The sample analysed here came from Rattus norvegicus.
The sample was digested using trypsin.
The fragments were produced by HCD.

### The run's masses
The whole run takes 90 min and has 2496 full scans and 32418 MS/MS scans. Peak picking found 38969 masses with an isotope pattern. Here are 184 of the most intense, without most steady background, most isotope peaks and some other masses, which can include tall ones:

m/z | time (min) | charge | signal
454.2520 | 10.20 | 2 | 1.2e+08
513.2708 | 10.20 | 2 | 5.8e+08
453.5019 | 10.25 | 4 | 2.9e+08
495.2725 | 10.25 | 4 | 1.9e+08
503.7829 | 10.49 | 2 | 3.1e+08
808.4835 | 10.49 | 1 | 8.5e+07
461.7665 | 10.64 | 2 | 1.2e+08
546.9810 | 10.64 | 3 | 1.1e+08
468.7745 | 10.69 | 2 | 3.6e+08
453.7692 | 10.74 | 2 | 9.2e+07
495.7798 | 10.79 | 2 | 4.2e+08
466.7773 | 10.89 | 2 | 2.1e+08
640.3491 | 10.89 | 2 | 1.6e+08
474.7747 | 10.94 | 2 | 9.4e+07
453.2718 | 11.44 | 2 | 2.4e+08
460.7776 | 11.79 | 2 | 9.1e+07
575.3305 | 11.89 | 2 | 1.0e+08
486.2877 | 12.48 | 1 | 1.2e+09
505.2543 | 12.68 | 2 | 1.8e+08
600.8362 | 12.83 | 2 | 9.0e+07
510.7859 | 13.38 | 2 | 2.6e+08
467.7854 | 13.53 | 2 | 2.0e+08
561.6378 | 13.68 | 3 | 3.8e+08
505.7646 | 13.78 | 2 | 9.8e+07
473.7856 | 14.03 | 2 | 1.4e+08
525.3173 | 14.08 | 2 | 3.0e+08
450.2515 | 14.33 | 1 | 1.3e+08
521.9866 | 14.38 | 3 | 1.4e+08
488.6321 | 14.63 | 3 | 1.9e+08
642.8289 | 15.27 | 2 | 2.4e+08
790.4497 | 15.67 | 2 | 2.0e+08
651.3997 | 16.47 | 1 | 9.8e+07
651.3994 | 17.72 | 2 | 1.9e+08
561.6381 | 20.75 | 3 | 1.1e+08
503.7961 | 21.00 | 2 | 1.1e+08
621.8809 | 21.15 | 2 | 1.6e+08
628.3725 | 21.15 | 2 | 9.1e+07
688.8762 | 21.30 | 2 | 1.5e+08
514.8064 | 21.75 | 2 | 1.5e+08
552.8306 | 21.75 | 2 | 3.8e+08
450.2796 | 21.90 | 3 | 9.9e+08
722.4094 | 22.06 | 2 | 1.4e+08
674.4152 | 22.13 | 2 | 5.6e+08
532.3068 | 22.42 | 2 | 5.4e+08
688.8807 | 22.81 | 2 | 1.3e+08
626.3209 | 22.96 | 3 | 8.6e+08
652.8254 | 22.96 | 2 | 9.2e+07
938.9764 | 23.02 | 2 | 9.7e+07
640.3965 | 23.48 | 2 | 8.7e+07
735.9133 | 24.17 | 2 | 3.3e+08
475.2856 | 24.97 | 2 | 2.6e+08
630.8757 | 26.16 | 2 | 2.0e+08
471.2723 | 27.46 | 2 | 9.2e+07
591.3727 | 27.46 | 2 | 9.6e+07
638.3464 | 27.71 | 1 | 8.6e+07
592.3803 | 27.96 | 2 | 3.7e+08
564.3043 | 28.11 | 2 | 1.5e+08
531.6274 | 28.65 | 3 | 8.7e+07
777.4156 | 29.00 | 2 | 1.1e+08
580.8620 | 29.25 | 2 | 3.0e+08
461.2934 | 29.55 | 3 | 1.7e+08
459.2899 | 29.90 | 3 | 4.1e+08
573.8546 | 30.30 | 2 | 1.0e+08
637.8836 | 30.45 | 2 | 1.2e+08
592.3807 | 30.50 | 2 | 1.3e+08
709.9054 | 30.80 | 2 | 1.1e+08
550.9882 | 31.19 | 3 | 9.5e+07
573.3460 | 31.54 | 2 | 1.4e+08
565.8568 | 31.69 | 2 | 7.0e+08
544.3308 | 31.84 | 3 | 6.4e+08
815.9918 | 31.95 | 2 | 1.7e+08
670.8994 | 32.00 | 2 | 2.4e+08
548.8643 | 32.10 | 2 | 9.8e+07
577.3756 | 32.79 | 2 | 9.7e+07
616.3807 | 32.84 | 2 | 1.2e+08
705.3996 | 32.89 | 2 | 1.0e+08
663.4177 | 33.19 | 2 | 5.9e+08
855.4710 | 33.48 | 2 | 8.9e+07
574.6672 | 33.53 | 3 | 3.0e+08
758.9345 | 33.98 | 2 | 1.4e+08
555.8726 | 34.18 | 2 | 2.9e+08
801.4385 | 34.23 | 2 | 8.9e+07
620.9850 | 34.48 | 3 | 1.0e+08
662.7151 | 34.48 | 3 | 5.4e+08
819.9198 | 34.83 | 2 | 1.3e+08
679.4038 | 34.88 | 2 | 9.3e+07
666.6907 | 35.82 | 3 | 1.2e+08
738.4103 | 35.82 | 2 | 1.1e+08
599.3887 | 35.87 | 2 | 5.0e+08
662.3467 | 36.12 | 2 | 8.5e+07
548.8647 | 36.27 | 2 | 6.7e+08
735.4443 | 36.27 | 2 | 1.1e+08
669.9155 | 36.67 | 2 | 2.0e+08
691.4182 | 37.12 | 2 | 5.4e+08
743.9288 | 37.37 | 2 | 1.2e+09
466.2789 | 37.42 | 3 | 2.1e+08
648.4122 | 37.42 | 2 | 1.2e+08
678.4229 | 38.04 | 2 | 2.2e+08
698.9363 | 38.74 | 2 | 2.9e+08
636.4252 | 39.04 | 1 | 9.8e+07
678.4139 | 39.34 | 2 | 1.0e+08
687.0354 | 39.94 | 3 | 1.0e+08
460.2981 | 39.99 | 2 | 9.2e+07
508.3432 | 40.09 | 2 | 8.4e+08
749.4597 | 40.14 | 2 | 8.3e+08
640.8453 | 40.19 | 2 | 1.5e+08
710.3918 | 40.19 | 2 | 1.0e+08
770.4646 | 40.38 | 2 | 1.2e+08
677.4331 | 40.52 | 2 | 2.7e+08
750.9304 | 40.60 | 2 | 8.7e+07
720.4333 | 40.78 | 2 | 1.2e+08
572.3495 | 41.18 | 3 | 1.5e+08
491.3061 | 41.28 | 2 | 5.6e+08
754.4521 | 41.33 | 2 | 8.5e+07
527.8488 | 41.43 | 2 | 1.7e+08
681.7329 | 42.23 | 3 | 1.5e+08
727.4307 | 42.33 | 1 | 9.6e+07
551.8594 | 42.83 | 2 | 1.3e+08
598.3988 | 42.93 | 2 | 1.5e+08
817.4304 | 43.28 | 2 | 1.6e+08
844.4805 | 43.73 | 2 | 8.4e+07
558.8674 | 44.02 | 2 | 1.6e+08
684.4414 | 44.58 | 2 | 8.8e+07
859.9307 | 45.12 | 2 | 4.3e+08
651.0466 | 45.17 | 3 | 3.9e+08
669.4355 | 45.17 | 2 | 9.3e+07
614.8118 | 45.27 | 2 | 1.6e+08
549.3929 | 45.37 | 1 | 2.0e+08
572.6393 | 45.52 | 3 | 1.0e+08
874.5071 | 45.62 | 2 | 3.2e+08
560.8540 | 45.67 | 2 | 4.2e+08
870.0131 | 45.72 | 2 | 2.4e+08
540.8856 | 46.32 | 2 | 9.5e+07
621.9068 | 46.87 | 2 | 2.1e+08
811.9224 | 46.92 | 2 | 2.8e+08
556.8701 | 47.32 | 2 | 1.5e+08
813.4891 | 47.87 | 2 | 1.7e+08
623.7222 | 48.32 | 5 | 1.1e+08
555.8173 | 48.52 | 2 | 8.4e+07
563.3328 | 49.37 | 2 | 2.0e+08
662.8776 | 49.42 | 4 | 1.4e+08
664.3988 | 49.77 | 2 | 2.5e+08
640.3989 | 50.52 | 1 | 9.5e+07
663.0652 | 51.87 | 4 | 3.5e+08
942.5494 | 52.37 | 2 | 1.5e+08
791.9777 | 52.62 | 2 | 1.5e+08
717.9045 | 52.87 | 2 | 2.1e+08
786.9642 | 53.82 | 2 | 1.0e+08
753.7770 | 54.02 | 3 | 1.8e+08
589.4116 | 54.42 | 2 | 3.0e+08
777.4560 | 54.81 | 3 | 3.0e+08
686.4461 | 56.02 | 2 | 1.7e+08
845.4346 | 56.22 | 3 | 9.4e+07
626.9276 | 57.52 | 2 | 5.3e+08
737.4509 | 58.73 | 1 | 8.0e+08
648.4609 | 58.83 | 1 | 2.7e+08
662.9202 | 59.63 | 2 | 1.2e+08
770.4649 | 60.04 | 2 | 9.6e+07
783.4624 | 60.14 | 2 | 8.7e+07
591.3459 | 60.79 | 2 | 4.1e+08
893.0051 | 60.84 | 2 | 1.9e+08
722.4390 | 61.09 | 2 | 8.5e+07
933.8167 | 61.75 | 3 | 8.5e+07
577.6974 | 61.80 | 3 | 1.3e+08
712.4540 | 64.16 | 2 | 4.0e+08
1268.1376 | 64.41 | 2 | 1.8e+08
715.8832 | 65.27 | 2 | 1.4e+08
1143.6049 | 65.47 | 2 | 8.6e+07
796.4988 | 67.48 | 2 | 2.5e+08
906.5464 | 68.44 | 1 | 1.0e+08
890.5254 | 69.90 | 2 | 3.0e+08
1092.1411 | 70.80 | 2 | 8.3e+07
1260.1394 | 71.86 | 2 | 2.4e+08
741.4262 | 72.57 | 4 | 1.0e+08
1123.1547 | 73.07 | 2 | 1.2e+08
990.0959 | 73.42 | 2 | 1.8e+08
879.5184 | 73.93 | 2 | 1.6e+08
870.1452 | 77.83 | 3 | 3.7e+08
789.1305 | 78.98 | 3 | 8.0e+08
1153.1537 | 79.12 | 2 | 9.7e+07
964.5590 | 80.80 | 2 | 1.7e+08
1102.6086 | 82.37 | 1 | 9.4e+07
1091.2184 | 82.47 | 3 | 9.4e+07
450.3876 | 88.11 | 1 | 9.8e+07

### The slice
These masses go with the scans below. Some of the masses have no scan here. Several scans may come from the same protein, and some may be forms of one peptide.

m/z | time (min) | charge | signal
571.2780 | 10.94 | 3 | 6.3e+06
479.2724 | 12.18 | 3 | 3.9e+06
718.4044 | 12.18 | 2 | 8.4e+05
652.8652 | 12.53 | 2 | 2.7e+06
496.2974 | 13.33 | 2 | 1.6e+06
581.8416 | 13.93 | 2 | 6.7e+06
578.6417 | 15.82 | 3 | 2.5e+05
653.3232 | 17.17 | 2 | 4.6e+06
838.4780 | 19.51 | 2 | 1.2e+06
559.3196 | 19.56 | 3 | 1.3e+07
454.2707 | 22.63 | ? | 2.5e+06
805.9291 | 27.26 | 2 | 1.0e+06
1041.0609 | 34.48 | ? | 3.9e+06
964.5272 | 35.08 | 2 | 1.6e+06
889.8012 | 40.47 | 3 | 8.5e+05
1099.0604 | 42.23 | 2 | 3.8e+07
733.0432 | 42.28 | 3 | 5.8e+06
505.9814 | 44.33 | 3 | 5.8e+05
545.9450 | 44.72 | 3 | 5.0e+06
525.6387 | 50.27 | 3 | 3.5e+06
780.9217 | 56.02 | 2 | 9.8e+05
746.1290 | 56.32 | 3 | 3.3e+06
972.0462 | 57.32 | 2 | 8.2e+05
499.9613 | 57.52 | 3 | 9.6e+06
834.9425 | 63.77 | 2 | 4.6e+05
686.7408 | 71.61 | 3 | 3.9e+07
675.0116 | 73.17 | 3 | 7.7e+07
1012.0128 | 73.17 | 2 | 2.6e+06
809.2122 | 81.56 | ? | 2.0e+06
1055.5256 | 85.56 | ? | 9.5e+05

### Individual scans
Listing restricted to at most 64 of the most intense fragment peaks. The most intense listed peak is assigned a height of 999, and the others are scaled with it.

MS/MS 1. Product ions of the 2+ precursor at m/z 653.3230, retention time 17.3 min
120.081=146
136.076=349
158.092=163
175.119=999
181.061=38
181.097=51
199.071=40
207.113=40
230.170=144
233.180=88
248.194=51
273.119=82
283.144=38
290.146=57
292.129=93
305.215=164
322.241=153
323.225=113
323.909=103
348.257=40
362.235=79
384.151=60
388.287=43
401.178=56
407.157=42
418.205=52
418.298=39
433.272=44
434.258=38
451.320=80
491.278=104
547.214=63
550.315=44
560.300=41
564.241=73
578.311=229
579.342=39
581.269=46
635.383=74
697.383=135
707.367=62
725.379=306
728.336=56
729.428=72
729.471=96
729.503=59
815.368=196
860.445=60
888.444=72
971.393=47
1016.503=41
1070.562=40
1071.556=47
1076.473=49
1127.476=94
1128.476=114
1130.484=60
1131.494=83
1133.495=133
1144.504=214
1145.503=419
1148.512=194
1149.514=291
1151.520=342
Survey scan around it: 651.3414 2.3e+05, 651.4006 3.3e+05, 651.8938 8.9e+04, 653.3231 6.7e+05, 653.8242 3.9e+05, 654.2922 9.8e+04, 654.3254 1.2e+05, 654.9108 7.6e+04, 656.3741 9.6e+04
Assignment: [TMTpro]-GESFYQDR
Match confidence: secure
Marked peaks: imm. F = 120.081, imm. Y = 136.076, y1-NH3 = 158.092, y1 = 175.119, y2-NH3 = 273.119, y2 = 290.146, int(YQ) = 292.129, whole tag = 305.215, b1 = 362.235, y3-NH3 = 401.178, int(YQD) = 407.157, y3 = 418.205, b2 = 491.278, a3 = 550.315, b3-H2O = 560.300, y4-NH3 = 564.241, b3 = 578.311, y4 = 581.269, a4 = 697.383, b4-H2O = 707.367, b4 = 725.379, y5 = 728.336, y6 = 815.368, a5 = 860.445, b5 = 888.444, b6 = 1016.503

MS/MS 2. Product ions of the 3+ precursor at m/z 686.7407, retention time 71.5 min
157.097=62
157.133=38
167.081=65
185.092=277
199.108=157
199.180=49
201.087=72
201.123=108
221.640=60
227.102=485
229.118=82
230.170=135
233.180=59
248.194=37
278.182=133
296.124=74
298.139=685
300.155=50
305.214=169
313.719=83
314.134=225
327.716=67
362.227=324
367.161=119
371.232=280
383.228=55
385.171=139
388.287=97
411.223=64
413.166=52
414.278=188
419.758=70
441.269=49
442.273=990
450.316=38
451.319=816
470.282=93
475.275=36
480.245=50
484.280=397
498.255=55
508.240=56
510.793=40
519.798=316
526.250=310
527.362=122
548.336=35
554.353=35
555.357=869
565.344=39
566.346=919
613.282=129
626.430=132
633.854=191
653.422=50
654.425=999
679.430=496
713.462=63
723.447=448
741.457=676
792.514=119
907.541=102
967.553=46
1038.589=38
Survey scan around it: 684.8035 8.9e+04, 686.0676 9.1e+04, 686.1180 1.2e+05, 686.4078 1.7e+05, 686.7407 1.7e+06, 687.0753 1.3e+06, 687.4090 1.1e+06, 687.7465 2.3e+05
Assignment: [TMTpro]-HLVSPEALDLLDK[TMTpro]
Match confidence: secure
Marked peaks: int(SP-CO) = 157.097, int(SP-H2O) = 167.081, int(SP) = 185.092, int(PE-CO) = 199.108, int(EA) = 201.087, int(LD-CO) = 201.123, b1^2 = 221.640, int(PE) = 227.102, int(LD) = 229.118, b2^2 = 278.182, int(SPE-H2O) = 296.124, int(PEA) = 298.139, int(ALD) = 300.155, whole tag = 305.214, int(SPE) = 314.134, b3^2 = 327.716, b4-H2O^2 = 362.227, b4^2 = 371.232, int(SPEA) = 385.171, int(PEAL) = 411.223, a1 = 414.278, b5^2 = 419.758, b1 = 442.273, y1 = 451.319, b6-H2O^2 = 475.275, b6^2 = 484.280, b7-H2O^2 = 510.793, b7^2 = 519.798, int(PEALD) = 526.250, a2 = 527.362, y2-H2O = 548.336, b2 = 555.357, y2 = 566.346, a3 = 626.430, b9^2 = 633.854, b3 = 654.425, y3 = 679.430, a4 = 713.462, b4-H2O = 723.447, b4 = 741.457, y4 = 792.514, y5 = 907.541, b6 = 967.553, b7 = 1038.589

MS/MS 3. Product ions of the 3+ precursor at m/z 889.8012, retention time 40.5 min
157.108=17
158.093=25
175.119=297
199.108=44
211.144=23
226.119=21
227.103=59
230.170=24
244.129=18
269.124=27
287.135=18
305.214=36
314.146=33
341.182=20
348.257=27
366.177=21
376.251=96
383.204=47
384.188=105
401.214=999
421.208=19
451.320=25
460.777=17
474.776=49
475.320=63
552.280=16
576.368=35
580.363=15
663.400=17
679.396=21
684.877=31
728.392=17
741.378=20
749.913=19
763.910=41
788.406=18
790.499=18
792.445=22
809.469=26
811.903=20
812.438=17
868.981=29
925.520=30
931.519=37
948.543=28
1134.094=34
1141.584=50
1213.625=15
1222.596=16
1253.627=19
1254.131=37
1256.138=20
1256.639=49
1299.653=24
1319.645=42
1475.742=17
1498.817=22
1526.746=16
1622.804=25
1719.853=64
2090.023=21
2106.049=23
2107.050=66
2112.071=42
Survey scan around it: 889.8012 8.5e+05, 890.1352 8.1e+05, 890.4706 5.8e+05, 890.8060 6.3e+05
Assignment: [TMTpro]-AVTSERPPPESAPLLTNSDPER
Match confidence: secure
Marked peaks: y1-H2O = 157.108, y1-NH3 = 158.093, y1 = 175.119, int(PE-CO) = 199.108, int(PL) = 211.144, int(PE) = 227.103, y2-NH3 = 287.135, whole tag = 305.214, a1 = 348.257, b1 = 376.251, y3-H2O = 383.204, y3-NH3 = 384.188, y3 = 401.214, int(PPPE) = 421.208, b6^2 = 474.776, b2 = 475.320, b3 = 576.368, b4 = 663.400, b10^2 = 684.877, b11^2 = 728.392, b12^2 = 763.910, b5 = 792.445, y15^2 = 811.903, b13^2 = 812.438, b14^2 = 868.981, b15^2 = 925.520, b6-NH3 = 931.519, b6 = 948.543, b19^2 = 1134.094, y10 = 1141.584, y12 = 1299.653, y15 = 1622.804, y16 = 1719.853

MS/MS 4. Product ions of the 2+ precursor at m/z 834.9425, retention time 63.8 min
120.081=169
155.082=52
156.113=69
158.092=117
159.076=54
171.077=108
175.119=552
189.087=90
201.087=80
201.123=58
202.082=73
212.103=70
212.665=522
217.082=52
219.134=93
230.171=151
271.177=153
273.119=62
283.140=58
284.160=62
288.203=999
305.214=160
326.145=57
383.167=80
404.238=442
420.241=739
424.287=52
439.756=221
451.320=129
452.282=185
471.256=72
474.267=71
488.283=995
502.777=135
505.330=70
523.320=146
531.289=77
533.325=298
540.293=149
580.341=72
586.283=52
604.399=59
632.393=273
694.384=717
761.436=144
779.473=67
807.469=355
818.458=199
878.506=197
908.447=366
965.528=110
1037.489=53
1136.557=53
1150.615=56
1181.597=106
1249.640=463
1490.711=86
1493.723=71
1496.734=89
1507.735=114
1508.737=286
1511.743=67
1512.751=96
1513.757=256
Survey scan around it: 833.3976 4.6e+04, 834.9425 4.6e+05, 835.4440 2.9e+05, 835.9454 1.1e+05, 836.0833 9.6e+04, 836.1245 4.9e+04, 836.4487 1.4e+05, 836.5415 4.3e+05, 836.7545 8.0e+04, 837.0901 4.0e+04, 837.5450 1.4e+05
Assignment: [TMTpro]-DLVEGFTDAEIR
Match confidence: secure
Marked peaks: imm. F = 120.081, y1-NH3 = 158.092, y1 = 175.119, int(TD-CO) = 189.087, int(AE) = 201.087, int(TD) = 217.082, y2-NH3 = 271.177, y2 = 288.203, whole tag = 305.214, b1 = 420.241, y4-NH3 = 471.256, y4 = 488.283, a2 = 505.330, b2 = 533.325, y5-NH3 = 586.283, a3 = 604.399, b3 = 632.393, b4 = 761.436, b5 = 818.458, y8 = 908.447, b6 = 965.528, y9 = 1037.489, y10 = 1136.557, b8 = 1181.597, y11 = 1249.640

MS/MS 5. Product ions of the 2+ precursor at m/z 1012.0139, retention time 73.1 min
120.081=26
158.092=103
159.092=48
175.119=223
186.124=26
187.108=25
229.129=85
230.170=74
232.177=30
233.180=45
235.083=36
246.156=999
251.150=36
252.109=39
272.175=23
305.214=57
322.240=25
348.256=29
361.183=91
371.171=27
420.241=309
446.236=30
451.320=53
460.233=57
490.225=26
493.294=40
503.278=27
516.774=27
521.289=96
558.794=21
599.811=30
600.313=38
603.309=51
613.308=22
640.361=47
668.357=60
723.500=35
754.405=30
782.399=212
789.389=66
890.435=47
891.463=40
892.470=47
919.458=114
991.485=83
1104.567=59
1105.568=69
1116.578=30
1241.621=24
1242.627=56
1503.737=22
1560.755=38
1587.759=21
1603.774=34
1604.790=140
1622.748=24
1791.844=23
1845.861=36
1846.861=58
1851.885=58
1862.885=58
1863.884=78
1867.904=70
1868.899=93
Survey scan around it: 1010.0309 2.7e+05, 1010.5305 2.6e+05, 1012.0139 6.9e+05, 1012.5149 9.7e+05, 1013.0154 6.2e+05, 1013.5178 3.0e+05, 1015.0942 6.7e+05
Assignment: [TMTpro]-DTFNHLTTWLEDAR
Match confidence: secure
Marked peaks: imm. F = 120.081, y1-NH3 = 158.092, imm. W = 159.092, y1 = 175.119, y2-NH3 = 229.129, y2 = 246.156, int(HL) = 251.150, int(NH) = 252.109, whole tag = 305.214, y3 = 361.183, b1 = 420.241, y4 = 490.225, a2 = 493.294, b2-H2O = 503.278, b2 = 521.289, y5 = 603.309, a3 = 640.361, b3 = 668.357, a4 = 754.405, b4 = 782.399, y6 = 789.389, y7 = 890.435, a5 = 891.463, b5 = 919.458, y8 = 991.485, y9 = 1104.567, y9 isotope = 1105.568, y10 = 1241.621, y13 = 1603.774

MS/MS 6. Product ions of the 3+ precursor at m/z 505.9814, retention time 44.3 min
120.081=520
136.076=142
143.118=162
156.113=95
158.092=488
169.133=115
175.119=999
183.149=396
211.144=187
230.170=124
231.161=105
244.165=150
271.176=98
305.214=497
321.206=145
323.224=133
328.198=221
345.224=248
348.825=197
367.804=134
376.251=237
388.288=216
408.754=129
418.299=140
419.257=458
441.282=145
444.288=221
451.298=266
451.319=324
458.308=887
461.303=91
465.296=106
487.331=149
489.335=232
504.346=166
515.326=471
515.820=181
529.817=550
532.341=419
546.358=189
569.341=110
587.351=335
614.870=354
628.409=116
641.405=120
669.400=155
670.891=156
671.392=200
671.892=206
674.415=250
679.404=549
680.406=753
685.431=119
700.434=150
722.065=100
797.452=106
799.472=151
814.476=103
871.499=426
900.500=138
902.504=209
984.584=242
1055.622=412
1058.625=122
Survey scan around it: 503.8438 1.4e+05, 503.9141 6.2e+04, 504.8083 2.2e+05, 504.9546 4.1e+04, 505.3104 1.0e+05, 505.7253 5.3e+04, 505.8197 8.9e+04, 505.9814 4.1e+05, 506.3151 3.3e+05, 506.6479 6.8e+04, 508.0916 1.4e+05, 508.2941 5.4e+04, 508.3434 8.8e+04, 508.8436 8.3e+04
Assignment: [TMTpro]-RAIGNIELGIR
Match confidence: secure
Marked peaks: y1-NH3 = 158.092, y1 = 175.119, b1^2 = 231.161, y2-NH3 = 271.176, whole tag = 305.214, b3^2 = 323.224, y3-NH3 = 328.198, y3 = 345.224, b5^2 = 408.754, y4-NH3 = 441.282, y4 = 458.308, b6^2 = 465.296, b2-NH3 = 515.326, b7^2 = 529.817, y5-H2O = 569.341, y5 = 587.351, b9^2 = 614.870, b3-NH3 = 628.409, b4-NH3 = 685.431, y6 = 700.434, y7-NH3 = 797.452, b5-NH3 = 799.472, y7 = 814.476, y8 = 871.499, y9 = 984.584, y10 = 1055.622, b7 = 1058.625

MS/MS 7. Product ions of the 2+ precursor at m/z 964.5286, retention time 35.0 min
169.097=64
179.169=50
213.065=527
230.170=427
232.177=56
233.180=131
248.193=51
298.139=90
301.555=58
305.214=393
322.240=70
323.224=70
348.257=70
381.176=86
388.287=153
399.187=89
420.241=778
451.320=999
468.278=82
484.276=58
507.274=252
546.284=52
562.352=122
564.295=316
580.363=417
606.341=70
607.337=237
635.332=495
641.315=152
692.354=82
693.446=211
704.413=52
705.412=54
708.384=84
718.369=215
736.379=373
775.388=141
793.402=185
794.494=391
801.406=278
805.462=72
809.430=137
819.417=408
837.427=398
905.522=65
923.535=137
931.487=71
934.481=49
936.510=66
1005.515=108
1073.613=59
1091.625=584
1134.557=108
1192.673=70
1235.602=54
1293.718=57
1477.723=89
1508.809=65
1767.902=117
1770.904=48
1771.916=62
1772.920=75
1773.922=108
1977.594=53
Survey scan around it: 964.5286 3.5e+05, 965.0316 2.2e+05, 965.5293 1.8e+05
Assignment: [TMTpro]-DSGATTPAETLEK[TMTpro]
Match confidence: secure
Marked peaks: int(PA) = 169.097, int(PAE) = 298.139, whole tag = 305.214, int(TPAE) = 399.187, b1 = 420.241, y1 = 451.320, b2 = 507.274, b3-H2O = 546.284, y2-H2O = 562.352, b3 = 564.295, y2 = 580.363, a4 = 607.337, b4 = 635.332, int(PAETLE) = 641.315, y3 = 693.446, a5 = 708.384, b5-H2O = 718.369, b5 = 736.379, y4 = 794.494, a6 = 809.430, b6-H2O = 819.417, b6 = 837.427, y5-H2O = 905.522, y5 = 923.535, b7 = 934.481, b8 = 1005.515, y7-H2O = 1073.613, y7 = 1091.625, b9 = 1134.557, y8 = 1192.673, b10 = 1235.602, y9 = 1293.718, b12 = 1477.723, y12 = 1508.809

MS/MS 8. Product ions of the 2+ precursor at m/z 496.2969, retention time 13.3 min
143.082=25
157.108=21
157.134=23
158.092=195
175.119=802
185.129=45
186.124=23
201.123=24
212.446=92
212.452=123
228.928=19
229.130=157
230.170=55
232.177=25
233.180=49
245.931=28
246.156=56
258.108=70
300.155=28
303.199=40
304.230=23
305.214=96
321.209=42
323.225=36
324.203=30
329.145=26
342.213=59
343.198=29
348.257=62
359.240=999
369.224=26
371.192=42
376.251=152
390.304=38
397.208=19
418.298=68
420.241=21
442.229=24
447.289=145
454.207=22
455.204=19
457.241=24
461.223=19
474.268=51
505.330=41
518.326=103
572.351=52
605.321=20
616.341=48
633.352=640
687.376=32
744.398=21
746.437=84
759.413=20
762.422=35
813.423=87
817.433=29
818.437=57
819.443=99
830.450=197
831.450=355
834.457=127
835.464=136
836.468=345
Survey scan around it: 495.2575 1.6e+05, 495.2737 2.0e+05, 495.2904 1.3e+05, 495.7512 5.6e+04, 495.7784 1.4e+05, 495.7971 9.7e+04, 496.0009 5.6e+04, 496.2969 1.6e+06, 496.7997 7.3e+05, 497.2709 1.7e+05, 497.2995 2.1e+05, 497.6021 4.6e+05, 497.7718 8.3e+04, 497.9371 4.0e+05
Assignment: [TMTpro]-AAADIAR
Match confidence: secure
Marked peaks: int(AA) = 143.082, y1-H2O = 157.108, int(IA-CO) = 157.134, y1-NH3 = 158.092, y1 = 175.119, int(IA) = 185.129, y2-NH3 = 229.130, y2 = 246.156, int(AAD) = 258.108, int(ADI) = 300.155, whole tag = 305.214, y3-NH3 = 342.213, a1 = 348.257, y3 = 359.240, int(AADI) = 371.192, b1 = 376.251, b2 = 447.289, y4-NH3 = 457.241, y4 = 474.268, b3 = 518.326, y6 = 616.341, b4 = 633.352, b5 = 746.437

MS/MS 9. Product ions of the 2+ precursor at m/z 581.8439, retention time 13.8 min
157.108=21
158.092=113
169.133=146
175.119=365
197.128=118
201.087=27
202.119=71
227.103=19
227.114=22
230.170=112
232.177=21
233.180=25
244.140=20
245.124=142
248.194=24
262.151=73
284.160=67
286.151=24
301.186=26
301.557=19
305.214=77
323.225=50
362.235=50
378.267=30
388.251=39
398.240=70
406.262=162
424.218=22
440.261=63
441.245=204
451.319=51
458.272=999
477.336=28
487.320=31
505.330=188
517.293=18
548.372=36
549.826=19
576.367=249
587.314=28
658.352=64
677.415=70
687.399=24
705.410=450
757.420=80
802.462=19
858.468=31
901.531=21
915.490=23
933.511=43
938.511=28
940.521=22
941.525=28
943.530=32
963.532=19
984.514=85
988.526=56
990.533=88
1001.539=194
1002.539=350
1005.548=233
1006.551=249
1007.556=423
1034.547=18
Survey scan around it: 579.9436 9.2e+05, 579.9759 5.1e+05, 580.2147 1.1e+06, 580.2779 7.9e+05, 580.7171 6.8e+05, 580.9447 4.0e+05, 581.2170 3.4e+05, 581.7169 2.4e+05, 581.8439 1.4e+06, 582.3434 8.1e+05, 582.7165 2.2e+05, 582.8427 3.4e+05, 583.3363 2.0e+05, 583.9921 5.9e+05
Assignment: [TMTpro]-TVAEPVSR
Match confidence: secure
Marked peaks: y1-H2O = 157.108, y1-NH3 = 158.092, int(PV-CO) = 169.133, y1 = 175.119, int(PV) = 197.128, int(AE) = 201.087, int(EP) = 227.103, y2-H2O = 244.140, y2-NH3 = 245.124, y2 = 262.151, int(PVS) = 284.160, whole tag = 305.214, a1 = 378.267, b1 = 406.262, y4-H2O = 440.261, y4-NH3 = 441.245, y4 = 458.272, a2 = 477.336, b2-H2O = 487.320, b2 = 505.330, a3 = 548.372, b3 = 576.367, y5 = 587.314, y6 = 658.352, a4 = 677.415, b4-H2O = 687.399, b4 = 705.410, y7 = 757.420, b5 = 802.462, b6 = 901.531

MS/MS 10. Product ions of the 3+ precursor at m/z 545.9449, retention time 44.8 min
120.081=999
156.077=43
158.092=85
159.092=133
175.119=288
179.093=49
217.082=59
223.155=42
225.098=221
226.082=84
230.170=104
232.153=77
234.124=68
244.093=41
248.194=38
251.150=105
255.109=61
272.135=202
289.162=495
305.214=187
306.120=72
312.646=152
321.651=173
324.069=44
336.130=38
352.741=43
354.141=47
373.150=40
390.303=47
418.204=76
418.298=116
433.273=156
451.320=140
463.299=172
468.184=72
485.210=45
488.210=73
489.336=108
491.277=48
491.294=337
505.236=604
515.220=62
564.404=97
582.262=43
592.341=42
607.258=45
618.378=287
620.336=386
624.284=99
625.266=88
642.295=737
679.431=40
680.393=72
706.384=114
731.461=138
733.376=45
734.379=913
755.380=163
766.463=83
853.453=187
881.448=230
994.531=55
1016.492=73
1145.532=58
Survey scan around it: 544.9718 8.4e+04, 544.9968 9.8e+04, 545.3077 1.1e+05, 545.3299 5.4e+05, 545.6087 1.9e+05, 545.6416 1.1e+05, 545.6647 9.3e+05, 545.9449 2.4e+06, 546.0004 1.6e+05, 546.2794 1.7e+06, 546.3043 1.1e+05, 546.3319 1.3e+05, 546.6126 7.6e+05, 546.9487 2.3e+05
Assignment: [TMTpro]-WENFIHSENR
Match confidence: secure
Marked peaks: imm. F = 120.081, y1-NH3 = 158.092, imm. W = 159.092, y1 = 175.119, int(SE) = 217.082, int(IH-CO) = 223.155, int(HS) = 225.098, int(EN-H2O) = 226.082, int(EN) = 244.093, int(IH) = 251.150, y2-NH3 = 272.135, y2 = 289.162, whole tag = 305.214, y5-H2O^2 = 312.646, y5^2 = 321.651, int(HSE-H2O) = 336.130, int(HSE) = 354.141, y3 = 418.204, a1 = 463.299, int(HSEN) = 468.184, y4-NH3 = 488.210, b1 = 491.294, y4 = 505.236, a2 = 592.341, b2 = 620.336, y5-H2O = 624.284, y5-NH3 = 625.266, y5 = 642.295, a3 = 706.384, b3 = 734.379, y6 = 755.380, a4 = 853.453, b4 = 881.448, b5 = 994.531, y8 = 1016.492, y9 = 1145.532
Another precursor seems to contribute: [TMTpro]-LAELHSDLK[TMTpro] (3+, m/z 545.33): y1 = 451.320, b2 = 489.336, y2 = 564.404, b3 = 618.378, y3 = 679.431, b4 = 731.461, y4 = 766.463

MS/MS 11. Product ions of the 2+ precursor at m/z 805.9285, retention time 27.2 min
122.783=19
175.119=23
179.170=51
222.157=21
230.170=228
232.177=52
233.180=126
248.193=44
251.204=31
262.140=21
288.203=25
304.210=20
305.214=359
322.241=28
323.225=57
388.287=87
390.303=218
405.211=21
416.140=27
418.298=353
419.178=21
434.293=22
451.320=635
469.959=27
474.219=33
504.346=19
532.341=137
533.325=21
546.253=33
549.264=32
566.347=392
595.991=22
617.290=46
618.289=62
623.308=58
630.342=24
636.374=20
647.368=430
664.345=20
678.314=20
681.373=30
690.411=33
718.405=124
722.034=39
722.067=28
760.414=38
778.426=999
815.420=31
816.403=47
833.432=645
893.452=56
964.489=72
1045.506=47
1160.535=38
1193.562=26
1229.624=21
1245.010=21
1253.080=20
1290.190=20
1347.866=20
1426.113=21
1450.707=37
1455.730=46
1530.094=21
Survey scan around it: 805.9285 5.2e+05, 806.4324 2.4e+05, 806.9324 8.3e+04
Assignment: [TMTpro]-LNDADPDDK[TMTpro]
Match confidence: secure
Marked peaks: whole tag = 305.214, a1 = 390.303, int(NDAD) = 416.140, b1 = 418.298, y1-NH3 = 434.293, y1 = 451.320, a2 = 504.346, b2 = 532.341, y2 = 566.347, b3-NH3 = 630.342, b3 = 647.368, y3-NH3 = 664.345, y3 = 681.373, a4 = 690.411, b4 = 718.405, y4-H2O = 760.414, y4 = 778.426, b5-H2O = 815.420, b5-NH3 = 816.403, b5 = 833.432, y5 = 893.452, y6 = 964.489, b7 = 1045.506, b8 = 1160.535, y8 = 1193.562

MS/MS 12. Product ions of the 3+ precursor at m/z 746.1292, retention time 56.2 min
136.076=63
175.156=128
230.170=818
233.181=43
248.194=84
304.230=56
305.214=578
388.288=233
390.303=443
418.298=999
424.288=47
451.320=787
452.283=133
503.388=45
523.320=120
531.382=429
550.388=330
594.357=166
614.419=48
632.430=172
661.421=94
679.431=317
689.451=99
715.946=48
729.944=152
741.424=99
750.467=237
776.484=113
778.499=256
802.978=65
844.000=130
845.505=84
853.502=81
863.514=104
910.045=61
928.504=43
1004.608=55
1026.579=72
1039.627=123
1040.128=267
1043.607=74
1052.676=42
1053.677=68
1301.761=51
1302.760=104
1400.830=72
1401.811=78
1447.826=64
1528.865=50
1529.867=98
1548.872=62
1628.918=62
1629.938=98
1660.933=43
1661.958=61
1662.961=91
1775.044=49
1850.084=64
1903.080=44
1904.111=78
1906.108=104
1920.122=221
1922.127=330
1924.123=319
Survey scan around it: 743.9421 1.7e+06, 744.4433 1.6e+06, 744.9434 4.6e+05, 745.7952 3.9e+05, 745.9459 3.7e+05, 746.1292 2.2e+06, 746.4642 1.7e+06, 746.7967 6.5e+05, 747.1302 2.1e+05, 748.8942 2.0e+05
Assignment: [TMTpro]-LLTGSSYK[TMTpro]VEVK[TMTpro]
Match confidence: secure
Marked peaks: imm. Y = 136.076, whole tag = 305.214, a1 = 390.303, b1 = 418.298, y1 = 451.320, a2 = 503.388, b2 = 531.382, y2 = 550.388, b3-H2O = 614.419, b3 = 632.430, y3-H2O = 661.421, y3 = 679.431, b4 = 689.451, b8^2 = 729.944, b5 = 776.484, y4 = 778.499, y9^2 = 802.978, b10^2 = 844.000, b6-H2O = 845.505, y10^2 = 853.502, b6 = 863.514, y11^2 = 910.045, b7 = 1026.579

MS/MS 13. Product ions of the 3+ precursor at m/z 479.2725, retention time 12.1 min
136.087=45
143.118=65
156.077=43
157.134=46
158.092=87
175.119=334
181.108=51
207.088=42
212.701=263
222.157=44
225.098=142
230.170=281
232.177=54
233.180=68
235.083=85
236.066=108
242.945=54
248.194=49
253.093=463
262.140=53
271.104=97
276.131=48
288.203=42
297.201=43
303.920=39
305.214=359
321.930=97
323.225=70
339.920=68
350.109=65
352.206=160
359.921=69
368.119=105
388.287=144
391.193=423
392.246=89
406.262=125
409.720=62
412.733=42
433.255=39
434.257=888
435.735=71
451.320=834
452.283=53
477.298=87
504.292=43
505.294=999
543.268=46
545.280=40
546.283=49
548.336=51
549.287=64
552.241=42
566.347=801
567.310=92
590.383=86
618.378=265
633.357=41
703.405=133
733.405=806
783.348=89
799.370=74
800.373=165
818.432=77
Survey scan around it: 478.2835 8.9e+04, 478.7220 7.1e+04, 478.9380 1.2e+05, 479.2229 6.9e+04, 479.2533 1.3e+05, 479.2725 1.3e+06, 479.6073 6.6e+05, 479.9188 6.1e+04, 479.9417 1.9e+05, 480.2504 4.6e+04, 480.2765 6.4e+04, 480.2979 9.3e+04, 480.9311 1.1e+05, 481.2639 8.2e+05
Assignment: [TMTpro]-EAIDHDK[TMTpro]
Match confidence: secure
Marked peaks: int(DH-CO) = 225.098, int(DH) = 253.093, whole tag = 305.214, y3^2 = 352.206, int(DHD) = 368.119, a1 = 406.262, y4^2 = 409.720, b1 = 434.257, b5^2 = 435.735, y1 = 451.320, a2 = 477.298, b2 = 505.294, y2-H2O = 548.336, y2 = 566.347, a3 = 590.383, b3 = 618.378, y3 = 703.405, b4 = 733.405, y4 = 818.432

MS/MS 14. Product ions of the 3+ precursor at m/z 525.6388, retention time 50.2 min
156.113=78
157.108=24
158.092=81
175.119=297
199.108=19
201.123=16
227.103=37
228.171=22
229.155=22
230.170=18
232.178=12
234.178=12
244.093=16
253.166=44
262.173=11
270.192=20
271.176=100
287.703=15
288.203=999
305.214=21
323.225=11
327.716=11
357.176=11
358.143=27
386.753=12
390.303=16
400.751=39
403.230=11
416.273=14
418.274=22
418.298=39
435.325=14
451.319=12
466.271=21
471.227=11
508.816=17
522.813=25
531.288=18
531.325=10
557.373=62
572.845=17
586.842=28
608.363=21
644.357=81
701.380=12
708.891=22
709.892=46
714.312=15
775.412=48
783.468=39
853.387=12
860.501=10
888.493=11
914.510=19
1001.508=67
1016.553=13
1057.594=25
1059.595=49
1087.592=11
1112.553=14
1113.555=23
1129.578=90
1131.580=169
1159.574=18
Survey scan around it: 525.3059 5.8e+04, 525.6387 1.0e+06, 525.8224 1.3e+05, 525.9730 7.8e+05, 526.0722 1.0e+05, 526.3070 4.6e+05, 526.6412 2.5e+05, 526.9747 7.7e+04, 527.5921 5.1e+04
Assignment: [TMTpro]-LRPEMLQDLR
Match confidence: secure
Marked peaks: y1-H2O = 157.108, y1-NH3 = 158.092, y1 = 175.119, int(PE-CO) = 199.108, int(PE) = 227.103, int(QD) = 244.093, y2-H2O = 270.192, y2-NH3 = 271.176, b2^2 = 287.703, y2 = 288.203, whole tag = 305.214, b3-NH3^2 = 327.716, int(LQD) = 357.176, int(PEM) = 358.143, a1 = 390.303, b4^2 = 400.751, y3 = 403.230, b1 = 418.298, b5^2 = 466.271, int(PEML) = 471.227, b6^2 = 522.813, y4 = 531.288, b2-NH3 = 557.373, b7^2 = 586.842, b8^2 = 644.357, int(PEMLQD) = 714.312, y6 = 775.412, b4-NH3 = 783.468, b5-NH3 = 914.510, y8 = 1001.508

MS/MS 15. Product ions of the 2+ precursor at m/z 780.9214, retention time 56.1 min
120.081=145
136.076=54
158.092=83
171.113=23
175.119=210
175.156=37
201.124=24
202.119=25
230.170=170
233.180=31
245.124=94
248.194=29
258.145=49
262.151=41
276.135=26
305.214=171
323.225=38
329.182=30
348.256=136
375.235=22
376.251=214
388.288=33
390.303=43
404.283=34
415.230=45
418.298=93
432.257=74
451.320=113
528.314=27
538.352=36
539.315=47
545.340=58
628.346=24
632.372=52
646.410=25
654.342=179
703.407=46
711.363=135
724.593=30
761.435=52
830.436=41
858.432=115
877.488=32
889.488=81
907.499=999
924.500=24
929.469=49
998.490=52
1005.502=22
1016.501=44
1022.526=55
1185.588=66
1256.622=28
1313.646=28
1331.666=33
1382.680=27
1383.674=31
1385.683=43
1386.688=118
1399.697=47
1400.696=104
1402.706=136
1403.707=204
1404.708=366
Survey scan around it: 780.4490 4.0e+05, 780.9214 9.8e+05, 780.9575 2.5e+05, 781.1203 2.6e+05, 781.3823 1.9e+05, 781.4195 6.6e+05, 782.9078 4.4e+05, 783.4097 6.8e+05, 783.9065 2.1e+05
Assignment: [TMTpro]-AYDGFASIGISR
Match confidence: secure
Marked peaks: imm. F = 120.081, imm. Y = 136.076, y1-NH3 = 158.092, int(IG) = 171.113, y1 = 175.119, int(SI) = 201.124, y2-NH3 = 245.124, int(SIG) = 258.145, y2 = 262.151, int(GFA) = 276.135, whole tag = 305.214, int(ASIG) = 329.182, a1 = 348.256, y3 = 375.235, b1 = 376.251, y4-NH3 = 415.230, y4 = 432.257, y5-NH3 = 528.314, b2 = 539.315, y5 = 545.340, y6 = 632.372, b3 = 654.342, y7 = 703.407, b4 = 711.363, a5 = 830.436, b5 = 858.432, y9-H2O = 889.488, y9 = 907.499, b6 = 929.469, b7-H2O = 998.490, y10-NH3 = 1005.502, b7 = 1016.501, y10 = 1022.526, y11 = 1185.588

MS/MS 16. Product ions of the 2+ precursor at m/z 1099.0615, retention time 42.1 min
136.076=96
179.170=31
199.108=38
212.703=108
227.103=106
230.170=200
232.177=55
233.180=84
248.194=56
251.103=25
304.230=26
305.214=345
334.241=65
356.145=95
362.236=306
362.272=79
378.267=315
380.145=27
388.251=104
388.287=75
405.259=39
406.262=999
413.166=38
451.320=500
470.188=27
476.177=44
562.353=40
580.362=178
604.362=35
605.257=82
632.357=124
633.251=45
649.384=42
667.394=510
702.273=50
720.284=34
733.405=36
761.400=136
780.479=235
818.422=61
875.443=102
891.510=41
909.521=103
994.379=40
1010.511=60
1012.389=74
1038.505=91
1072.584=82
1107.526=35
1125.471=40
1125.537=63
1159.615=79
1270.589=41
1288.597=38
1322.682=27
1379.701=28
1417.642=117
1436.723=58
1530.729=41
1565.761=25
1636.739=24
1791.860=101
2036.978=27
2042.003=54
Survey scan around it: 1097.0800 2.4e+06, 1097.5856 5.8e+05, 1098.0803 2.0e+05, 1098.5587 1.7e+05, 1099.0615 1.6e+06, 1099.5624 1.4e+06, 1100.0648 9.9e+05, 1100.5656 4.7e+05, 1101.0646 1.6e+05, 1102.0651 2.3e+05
Assignment: [TMTpro]-TPEEGGYSYEISEK[TMTpro]
Match confidence: secure
Marked peaks: imm. Y = 136.076, int(PE-CO) = 199.108, int(PE) = 227.103, int(YS) = 251.103, whole tag = 305.214, int(PEE) = 356.145, a1 = 378.267, int(SYE) = 380.145, b1 = 406.262, int(PEEG) = 413.166, y1 = 451.320, int(PEEGG) = 470.188, y2-H2O = 562.353, y2 = 580.362, a3 = 604.362, b3 = 632.357, int(PEEGGY) = 633.251, y3-H2O = 649.384, y3 = 667.394, a4 = 733.405, b4 = 761.400, y4 = 780.479, b5 = 818.422, b6 = 875.443, y5-H2O = 891.510, y5 = 909.521, a7 = 1010.511, b7 = 1038.505, y6 = 1072.584, b8-H2O = 1107.526, b8 = 1125.537, y7 = 1159.615, b9-H2O = 1270.589, b9 = 1288.597, y8 = 1322.682, y9 = 1379.701, b10 = 1417.642, y10 = 1436.723, b11 = 1530.729, y11 = 1565.761, y13 = 1791.860

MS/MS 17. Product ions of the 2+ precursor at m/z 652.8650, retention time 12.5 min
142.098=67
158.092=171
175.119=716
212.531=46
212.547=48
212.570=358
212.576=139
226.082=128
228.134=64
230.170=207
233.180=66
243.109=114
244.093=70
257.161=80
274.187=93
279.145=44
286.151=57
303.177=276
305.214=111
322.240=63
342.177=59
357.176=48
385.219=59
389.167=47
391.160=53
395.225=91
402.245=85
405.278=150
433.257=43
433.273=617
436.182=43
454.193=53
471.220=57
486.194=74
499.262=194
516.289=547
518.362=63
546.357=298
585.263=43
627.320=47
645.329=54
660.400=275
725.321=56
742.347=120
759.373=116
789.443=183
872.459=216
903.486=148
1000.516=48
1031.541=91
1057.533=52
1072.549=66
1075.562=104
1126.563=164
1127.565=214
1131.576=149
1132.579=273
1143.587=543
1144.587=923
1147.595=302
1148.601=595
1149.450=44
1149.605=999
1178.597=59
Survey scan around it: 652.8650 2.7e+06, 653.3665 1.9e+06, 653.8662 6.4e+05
Assignment: [TMTpro]-QLNENQVR
Match confidence: secure
Marked peaks: y1-NH3 = 158.092, y1 = 175.119, y2-NH3 = 257.161, y2 = 274.187, whole tag = 305.214, int(NQV) = 342.177, int(LNE) = 357.176, y3-NH3 = 385.219, y3 = 402.245, a1 = 405.278, b1 = 433.273, int(LNEN) = 471.220, int(NENQ) = 486.194, y4-NH3 = 499.262, y4 = 516.289, a2 = 518.362, b2 = 546.357, y5-H2O = 627.320, y5 = 645.329, b3 = 660.400, y6-NH3 = 742.347, y6 = 759.373, b4 = 789.443, y7 = 872.459, b5 = 903.486, b6 = 1031.541

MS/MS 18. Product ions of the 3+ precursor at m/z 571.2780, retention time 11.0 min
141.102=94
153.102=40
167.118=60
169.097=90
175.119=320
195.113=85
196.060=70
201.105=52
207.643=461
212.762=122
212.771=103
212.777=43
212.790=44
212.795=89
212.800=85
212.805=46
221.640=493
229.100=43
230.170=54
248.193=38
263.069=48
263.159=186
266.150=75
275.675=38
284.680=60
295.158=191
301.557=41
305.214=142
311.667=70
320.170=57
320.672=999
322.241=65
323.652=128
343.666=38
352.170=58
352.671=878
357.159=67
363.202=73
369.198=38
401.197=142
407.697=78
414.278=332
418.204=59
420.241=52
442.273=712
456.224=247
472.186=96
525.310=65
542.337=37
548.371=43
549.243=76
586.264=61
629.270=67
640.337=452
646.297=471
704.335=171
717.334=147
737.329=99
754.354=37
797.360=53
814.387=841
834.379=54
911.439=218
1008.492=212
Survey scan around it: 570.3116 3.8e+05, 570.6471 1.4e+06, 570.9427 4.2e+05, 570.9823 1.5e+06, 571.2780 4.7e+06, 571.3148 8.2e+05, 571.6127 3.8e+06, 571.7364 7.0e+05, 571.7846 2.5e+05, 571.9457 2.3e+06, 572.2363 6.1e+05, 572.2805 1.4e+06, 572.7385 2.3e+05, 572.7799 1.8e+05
Assignment: [TMTpro]-HM[Oxidation]DPPPAPMQDR
Match confidence: secure
Marked peaks: int(PA-CO) = 141.102, int(PP-CO) = 167.118, int(PA) = 169.097, y1 = 175.119, int(PP) = 195.113, int(PM-CO) = 201.105, b1^2 = 221.640, int(PM) = 229.100, int(M[Oxidation]D) = 263.069, int(PPA) = 266.150, b2^2 = 295.158, whole tag = 305.214, y5^2 = 323.652, b3-H2O^2 = 343.666, b3^2 = 352.671, int(PMQ) = 357.159, int(PPPA) = 363.202, b4^2 = 401.197, y7^2 = 407.697, a1 = 414.278, y3 = 418.204, b1 = 442.273, y8^2 = 456.224, int(PMQD) = 472.186, b2-CH4SO = 525.310, y4 = 549.243, y5-NH3 = 629.270, b3-CH4SO = 640.337, y5 = 646.297, b3 = 704.335, y6 = 717.334, y7-NH3 = 797.360, y7 = 814.387, y8 = 911.439, y9 = 1008.492

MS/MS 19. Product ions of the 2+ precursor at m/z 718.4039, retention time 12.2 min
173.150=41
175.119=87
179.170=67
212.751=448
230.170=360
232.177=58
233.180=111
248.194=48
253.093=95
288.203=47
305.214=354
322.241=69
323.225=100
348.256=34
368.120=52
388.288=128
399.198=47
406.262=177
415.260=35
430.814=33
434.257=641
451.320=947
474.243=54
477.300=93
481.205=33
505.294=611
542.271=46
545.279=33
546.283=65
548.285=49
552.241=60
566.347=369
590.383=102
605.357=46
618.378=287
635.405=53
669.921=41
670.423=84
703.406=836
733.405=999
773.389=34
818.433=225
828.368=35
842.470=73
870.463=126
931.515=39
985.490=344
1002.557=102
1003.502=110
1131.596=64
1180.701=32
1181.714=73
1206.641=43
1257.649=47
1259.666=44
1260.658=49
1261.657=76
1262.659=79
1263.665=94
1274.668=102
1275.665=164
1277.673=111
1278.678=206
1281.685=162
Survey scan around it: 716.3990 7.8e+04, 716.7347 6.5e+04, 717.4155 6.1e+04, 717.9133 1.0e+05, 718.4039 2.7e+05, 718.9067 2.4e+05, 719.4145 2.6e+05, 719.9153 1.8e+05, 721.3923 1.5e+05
The same neutral mass as scan 13, at another charge and at about the same time. Recurring here: that scan's b1, b2, b3, b4, y1, y2, y3 and y4.
Assignment: [TMTpro]-EAIDHDK[TMTpro]
Match confidence: secure
Marked peaks: int(DH) = 253.093, whole tag = 305.214, int(DHD) = 368.120, a1 = 406.262, b1 = 434.257, y1 = 451.320, a2 = 477.300, int(IDHD) = 481.205, b2 = 505.294, y2 = 566.347, a3 = 590.383, b3 = 618.378, y3 = 703.406, b4 = 733.405, y4 = 818.433, a5 = 842.470, b5 = 870.463, y5 = 931.515, b6 = 985.490, y6 = 1002.557

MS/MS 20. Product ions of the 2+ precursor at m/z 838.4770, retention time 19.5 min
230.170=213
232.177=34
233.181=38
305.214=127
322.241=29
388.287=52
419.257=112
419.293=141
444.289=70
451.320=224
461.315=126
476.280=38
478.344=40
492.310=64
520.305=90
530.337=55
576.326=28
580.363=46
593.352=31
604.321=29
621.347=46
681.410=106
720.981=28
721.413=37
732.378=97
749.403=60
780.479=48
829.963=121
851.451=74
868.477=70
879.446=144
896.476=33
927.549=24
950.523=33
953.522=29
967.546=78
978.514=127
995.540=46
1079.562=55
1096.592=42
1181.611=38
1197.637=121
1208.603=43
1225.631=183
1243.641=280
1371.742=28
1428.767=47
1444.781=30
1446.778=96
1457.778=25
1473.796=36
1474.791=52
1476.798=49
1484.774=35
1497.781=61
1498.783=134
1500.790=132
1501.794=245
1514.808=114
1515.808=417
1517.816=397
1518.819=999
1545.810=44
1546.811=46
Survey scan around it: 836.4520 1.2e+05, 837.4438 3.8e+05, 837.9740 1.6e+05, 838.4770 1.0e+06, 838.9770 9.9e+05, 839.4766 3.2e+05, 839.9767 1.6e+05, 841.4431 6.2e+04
Assignment: [TMTpro]-RC[Carbamidomethyl]QFVTEK[TMTpro]
Match confidence: secure
Marked peaks: whole tag = 305.214, y1 = 451.320, b1 = 461.315, y2 = 580.363, a2 = 593.352, b2-NH3 = 604.321, b2 = 621.347, y3 = 681.410, a3 = 721.413, b3-NH3 = 732.378, b3 = 749.403, y4 = 780.479, parent-NH3^2 = 829.963, a4 = 868.477, b4-NH3 = 879.446, b4 = 896.476, y5 = 927.549, a5 = 967.546, b5-NH3 = 978.514, b5 = 995.540, b6-NH3 = 1079.562, b6 = 1096.592, a7 = 1197.637, b7-NH3 = 1208.603, b7 = 1225.631

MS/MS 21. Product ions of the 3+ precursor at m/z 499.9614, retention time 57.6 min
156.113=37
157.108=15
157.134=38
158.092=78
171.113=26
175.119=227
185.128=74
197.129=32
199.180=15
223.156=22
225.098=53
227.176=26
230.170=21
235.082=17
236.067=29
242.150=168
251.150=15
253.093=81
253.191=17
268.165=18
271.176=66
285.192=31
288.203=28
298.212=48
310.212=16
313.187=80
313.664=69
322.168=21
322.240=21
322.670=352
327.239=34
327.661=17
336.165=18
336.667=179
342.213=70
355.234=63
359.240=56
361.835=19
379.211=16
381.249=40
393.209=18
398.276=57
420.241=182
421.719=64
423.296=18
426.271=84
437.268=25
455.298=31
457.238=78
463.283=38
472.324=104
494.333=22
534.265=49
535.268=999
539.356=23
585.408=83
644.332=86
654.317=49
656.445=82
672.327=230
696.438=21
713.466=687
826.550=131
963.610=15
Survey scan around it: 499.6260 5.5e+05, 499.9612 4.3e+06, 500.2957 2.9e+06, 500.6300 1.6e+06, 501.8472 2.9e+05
Assignment: [TMTpro]-DDHIGALLALR
Match confidence: secure
Marked peaks: y1-H2O = 157.108, int(AL-CO) = 157.134, y1-NH3 = 158.092, int(IG) = 171.113, y1 = 175.119, int(AL) = 185.128, int(LL-CO) = 199.180, int(HI-CO) = 223.156, int(DH-CO) = 225.098, int(LL) = 227.176, int(IGA) = 242.150, int(HI) = 251.150, int(DH) = 253.093, y2-NH3 = 271.176, y2 = 288.203, int(ALL) = 298.212, b3-H2O^2 = 327.661, b3^2 = 336.667, y3-NH3 = 342.213, int(IGAL) = 355.234, y3 = 359.240, int(HIGA) = 379.211, b4^2 = 393.209, b1 = 420.241, b5^2 = 421.719, y4-NH3 = 455.298, b6^2 = 457.238, y4 = 472.324, b2 = 535.268, y5 = 585.408, a3 = 644.332, b3-H2O = 654.317, y6 = 656.445, b3 = 672.327, y7-NH3 = 696.438, y7 = 713.466, y8 = 826.550, y9 = 963.610

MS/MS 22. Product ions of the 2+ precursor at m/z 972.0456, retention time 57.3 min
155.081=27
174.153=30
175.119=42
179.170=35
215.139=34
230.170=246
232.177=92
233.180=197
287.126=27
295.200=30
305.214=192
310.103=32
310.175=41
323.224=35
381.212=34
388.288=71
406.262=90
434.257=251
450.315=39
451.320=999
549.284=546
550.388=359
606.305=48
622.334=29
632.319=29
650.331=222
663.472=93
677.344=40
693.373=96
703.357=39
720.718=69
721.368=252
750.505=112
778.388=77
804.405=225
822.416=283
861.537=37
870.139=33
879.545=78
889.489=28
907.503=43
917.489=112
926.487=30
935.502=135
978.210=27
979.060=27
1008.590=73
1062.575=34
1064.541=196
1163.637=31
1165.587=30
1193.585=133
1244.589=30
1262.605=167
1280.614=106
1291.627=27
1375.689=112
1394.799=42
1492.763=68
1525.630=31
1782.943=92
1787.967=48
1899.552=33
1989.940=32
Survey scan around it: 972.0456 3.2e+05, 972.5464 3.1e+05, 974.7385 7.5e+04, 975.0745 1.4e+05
Assignment: [TMTpro]-EDTATLEESLVK[TMTpro]
Match confidence: secure
Marked peaks: int(TL) = 215.139, whole tag = 305.214, a1 = 406.262, b1 = 434.257, y1 = 451.320, b2 = 549.284, y2 = 550.388, a3 = 622.334, b3-H2O = 632.319, b3 = 650.331, y3 = 663.472, a4 = 693.373, b4-H2O = 703.357, b4 = 721.368, y4 = 750.505, b5-H2O = 804.405, b5 = 822.416, y5-H2O = 861.537, y5 = 879.545, a6 = 907.503, b6-H2O = 917.489, b6 = 935.502, y6 = 1008.590, b7 = 1064.541, a8 = 1165.587, b8 = 1193.585, b9-H2O = 1262.605, b9 = 1280.614, b10-H2O = 1375.689, y10 = 1394.799, b11 = 1492.763

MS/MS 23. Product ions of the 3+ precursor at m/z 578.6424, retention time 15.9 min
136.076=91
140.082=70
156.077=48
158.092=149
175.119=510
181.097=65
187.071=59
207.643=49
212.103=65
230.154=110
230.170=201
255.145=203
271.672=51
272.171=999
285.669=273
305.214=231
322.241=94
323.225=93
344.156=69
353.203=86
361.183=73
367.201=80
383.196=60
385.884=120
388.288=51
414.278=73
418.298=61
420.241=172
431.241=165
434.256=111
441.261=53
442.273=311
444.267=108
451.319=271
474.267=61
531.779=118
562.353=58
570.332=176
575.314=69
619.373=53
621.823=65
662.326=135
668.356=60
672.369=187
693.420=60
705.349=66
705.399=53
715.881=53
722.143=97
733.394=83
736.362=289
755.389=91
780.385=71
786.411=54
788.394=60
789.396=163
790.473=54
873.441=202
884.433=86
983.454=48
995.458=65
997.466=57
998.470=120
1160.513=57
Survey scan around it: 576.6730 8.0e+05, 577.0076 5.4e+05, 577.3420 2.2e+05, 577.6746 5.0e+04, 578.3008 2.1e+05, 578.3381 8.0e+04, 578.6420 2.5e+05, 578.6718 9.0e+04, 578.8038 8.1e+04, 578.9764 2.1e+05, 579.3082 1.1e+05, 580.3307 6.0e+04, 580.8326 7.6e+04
Assignment: [TMTpro]-LRDGDSNPTLGER
Match confidence: secure
Marked peaks: y1-NH3 = 158.092, y1 = 175.119, y3^2 = 181.097, whole tag = 305.214, y3-NH3 = 344.156, y3 = 361.183, b1 = 418.298, b5^2 = 431.241, y4 = 474.267, b7^2 = 531.779, y5 = 575.314, b9-H2O^2 = 621.823, y6 = 672.369, b11^2 = 715.881, y7 = 786.411, y8 = 873.441, y11 = 1160.513

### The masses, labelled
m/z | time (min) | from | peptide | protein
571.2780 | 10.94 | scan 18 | [TMTpro]-HM[Oxidation]DPPPAPMQDR | Map1b
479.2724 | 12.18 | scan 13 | [TMTpro]-EAIDHDK[TMTpro] | Rps6ka2
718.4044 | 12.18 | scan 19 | [TMTpro]-EAIDHDK[TMTpro] | Rps6ka2
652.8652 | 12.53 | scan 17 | [TMTpro]-QLNENQVR | Ppp2cb
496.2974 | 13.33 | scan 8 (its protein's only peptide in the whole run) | [TMTpro]-AAADIAR | Septin6 (rests on one peptide)
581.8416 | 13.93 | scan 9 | [TMTpro]-TVAEPVSR | Htt
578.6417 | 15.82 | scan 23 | [TMTpro]-LRDGDSNPTLGER | Htt
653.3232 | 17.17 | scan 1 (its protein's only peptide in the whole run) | [TMTpro]-GESFYQDR | Rars1 (rests on one peptide)
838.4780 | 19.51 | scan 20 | [TMTpro]-RC[Carbamidomethyl]QFVTEK[TMTpro] | Aldoc
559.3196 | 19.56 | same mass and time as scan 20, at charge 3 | [TMTpro]-RC[Carbamidomethyl]QFVTEK[TMTpro] | Aldoc
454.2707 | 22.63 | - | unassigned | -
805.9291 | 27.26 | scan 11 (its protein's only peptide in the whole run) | [TMTpro]-LNDADPDDK[TMTpro] | Prp4k (rests on one peptide)
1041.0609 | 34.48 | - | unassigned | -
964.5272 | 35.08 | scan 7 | [TMTpro]-DSGATTPAETLEK[TMTpro] | Jmy
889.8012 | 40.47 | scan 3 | [TMTpro]-AVTSERPPPESAPLLTNSDPER | Jmy
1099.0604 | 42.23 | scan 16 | [TMTpro]-TPEEGGYSYEISEK[TMTpro] | Map1b
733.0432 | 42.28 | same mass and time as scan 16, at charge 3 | [TMTpro]-TPEEGGYSYEISEK[TMTpro] | Map1b
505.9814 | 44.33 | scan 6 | [TMTpro]-RAIGNIELGIR | Map1b
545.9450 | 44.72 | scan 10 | [TMTpro]-WENFIHSENR | Csnk2a2
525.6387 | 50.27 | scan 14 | [TMTpro]-LRPEMLQDLR | Hpca
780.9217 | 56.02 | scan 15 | [TMTpro]-AYDGFASIGISR | Ehbp1
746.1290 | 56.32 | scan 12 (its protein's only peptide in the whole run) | [TMTpro]-LLTGSSYK[TMTpro]VEVK[TMTpro] | Cnrip1 (rests on one peptide)
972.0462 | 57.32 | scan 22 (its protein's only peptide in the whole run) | [TMTpro]-EDTATLEESLVK[TMTpro] | Slc5a5 (rests on one peptide)
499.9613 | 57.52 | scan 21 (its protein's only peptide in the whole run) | [TMTpro]-DDHIGALLALR | Exoc3 (rests on one peptide)
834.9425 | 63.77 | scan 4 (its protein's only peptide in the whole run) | [TMTpro]-DLVEGFTDAEIR | Chd2 (rests on one peptide)
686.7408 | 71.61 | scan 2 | [TMTpro]-HLVSPEALDLLDK[TMTpro] | Csnk2a2
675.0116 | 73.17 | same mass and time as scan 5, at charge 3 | [TMTpro]-DTFNHLTTWLEDAR | Rab2a
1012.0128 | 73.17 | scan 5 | [TMTpro]-DTFNHLTTWLEDAR | Rab2a
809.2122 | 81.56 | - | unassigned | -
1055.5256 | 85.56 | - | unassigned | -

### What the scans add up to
- Scans 2 and 10: 2 peptides of Casein kinase II subunit alpha (Csnk2a2, F7FH41). These scans cover residues 394-416 of its 462 residues.
- Scans 3 and 7: 2 peptides of Junction mediating and regulatory protein, p53 cofactor (Jmy, M0R8J3). These scans cover residues 761-782 and 817-829 of its 978 residues.
- Scans 6, 16 and 18: 3 peptides of Microtubule-associated protein 1B (Map1b, P15205). These scans cover residues 54-64, 1942-1955 and 2190-2201 of its 2461 residues.
- Scans 9 and 23: 2 peptides of Huntingtin (Htt, P51111). These scans cover residues 1685-1697 and 2726-2733 of its 3110 residues.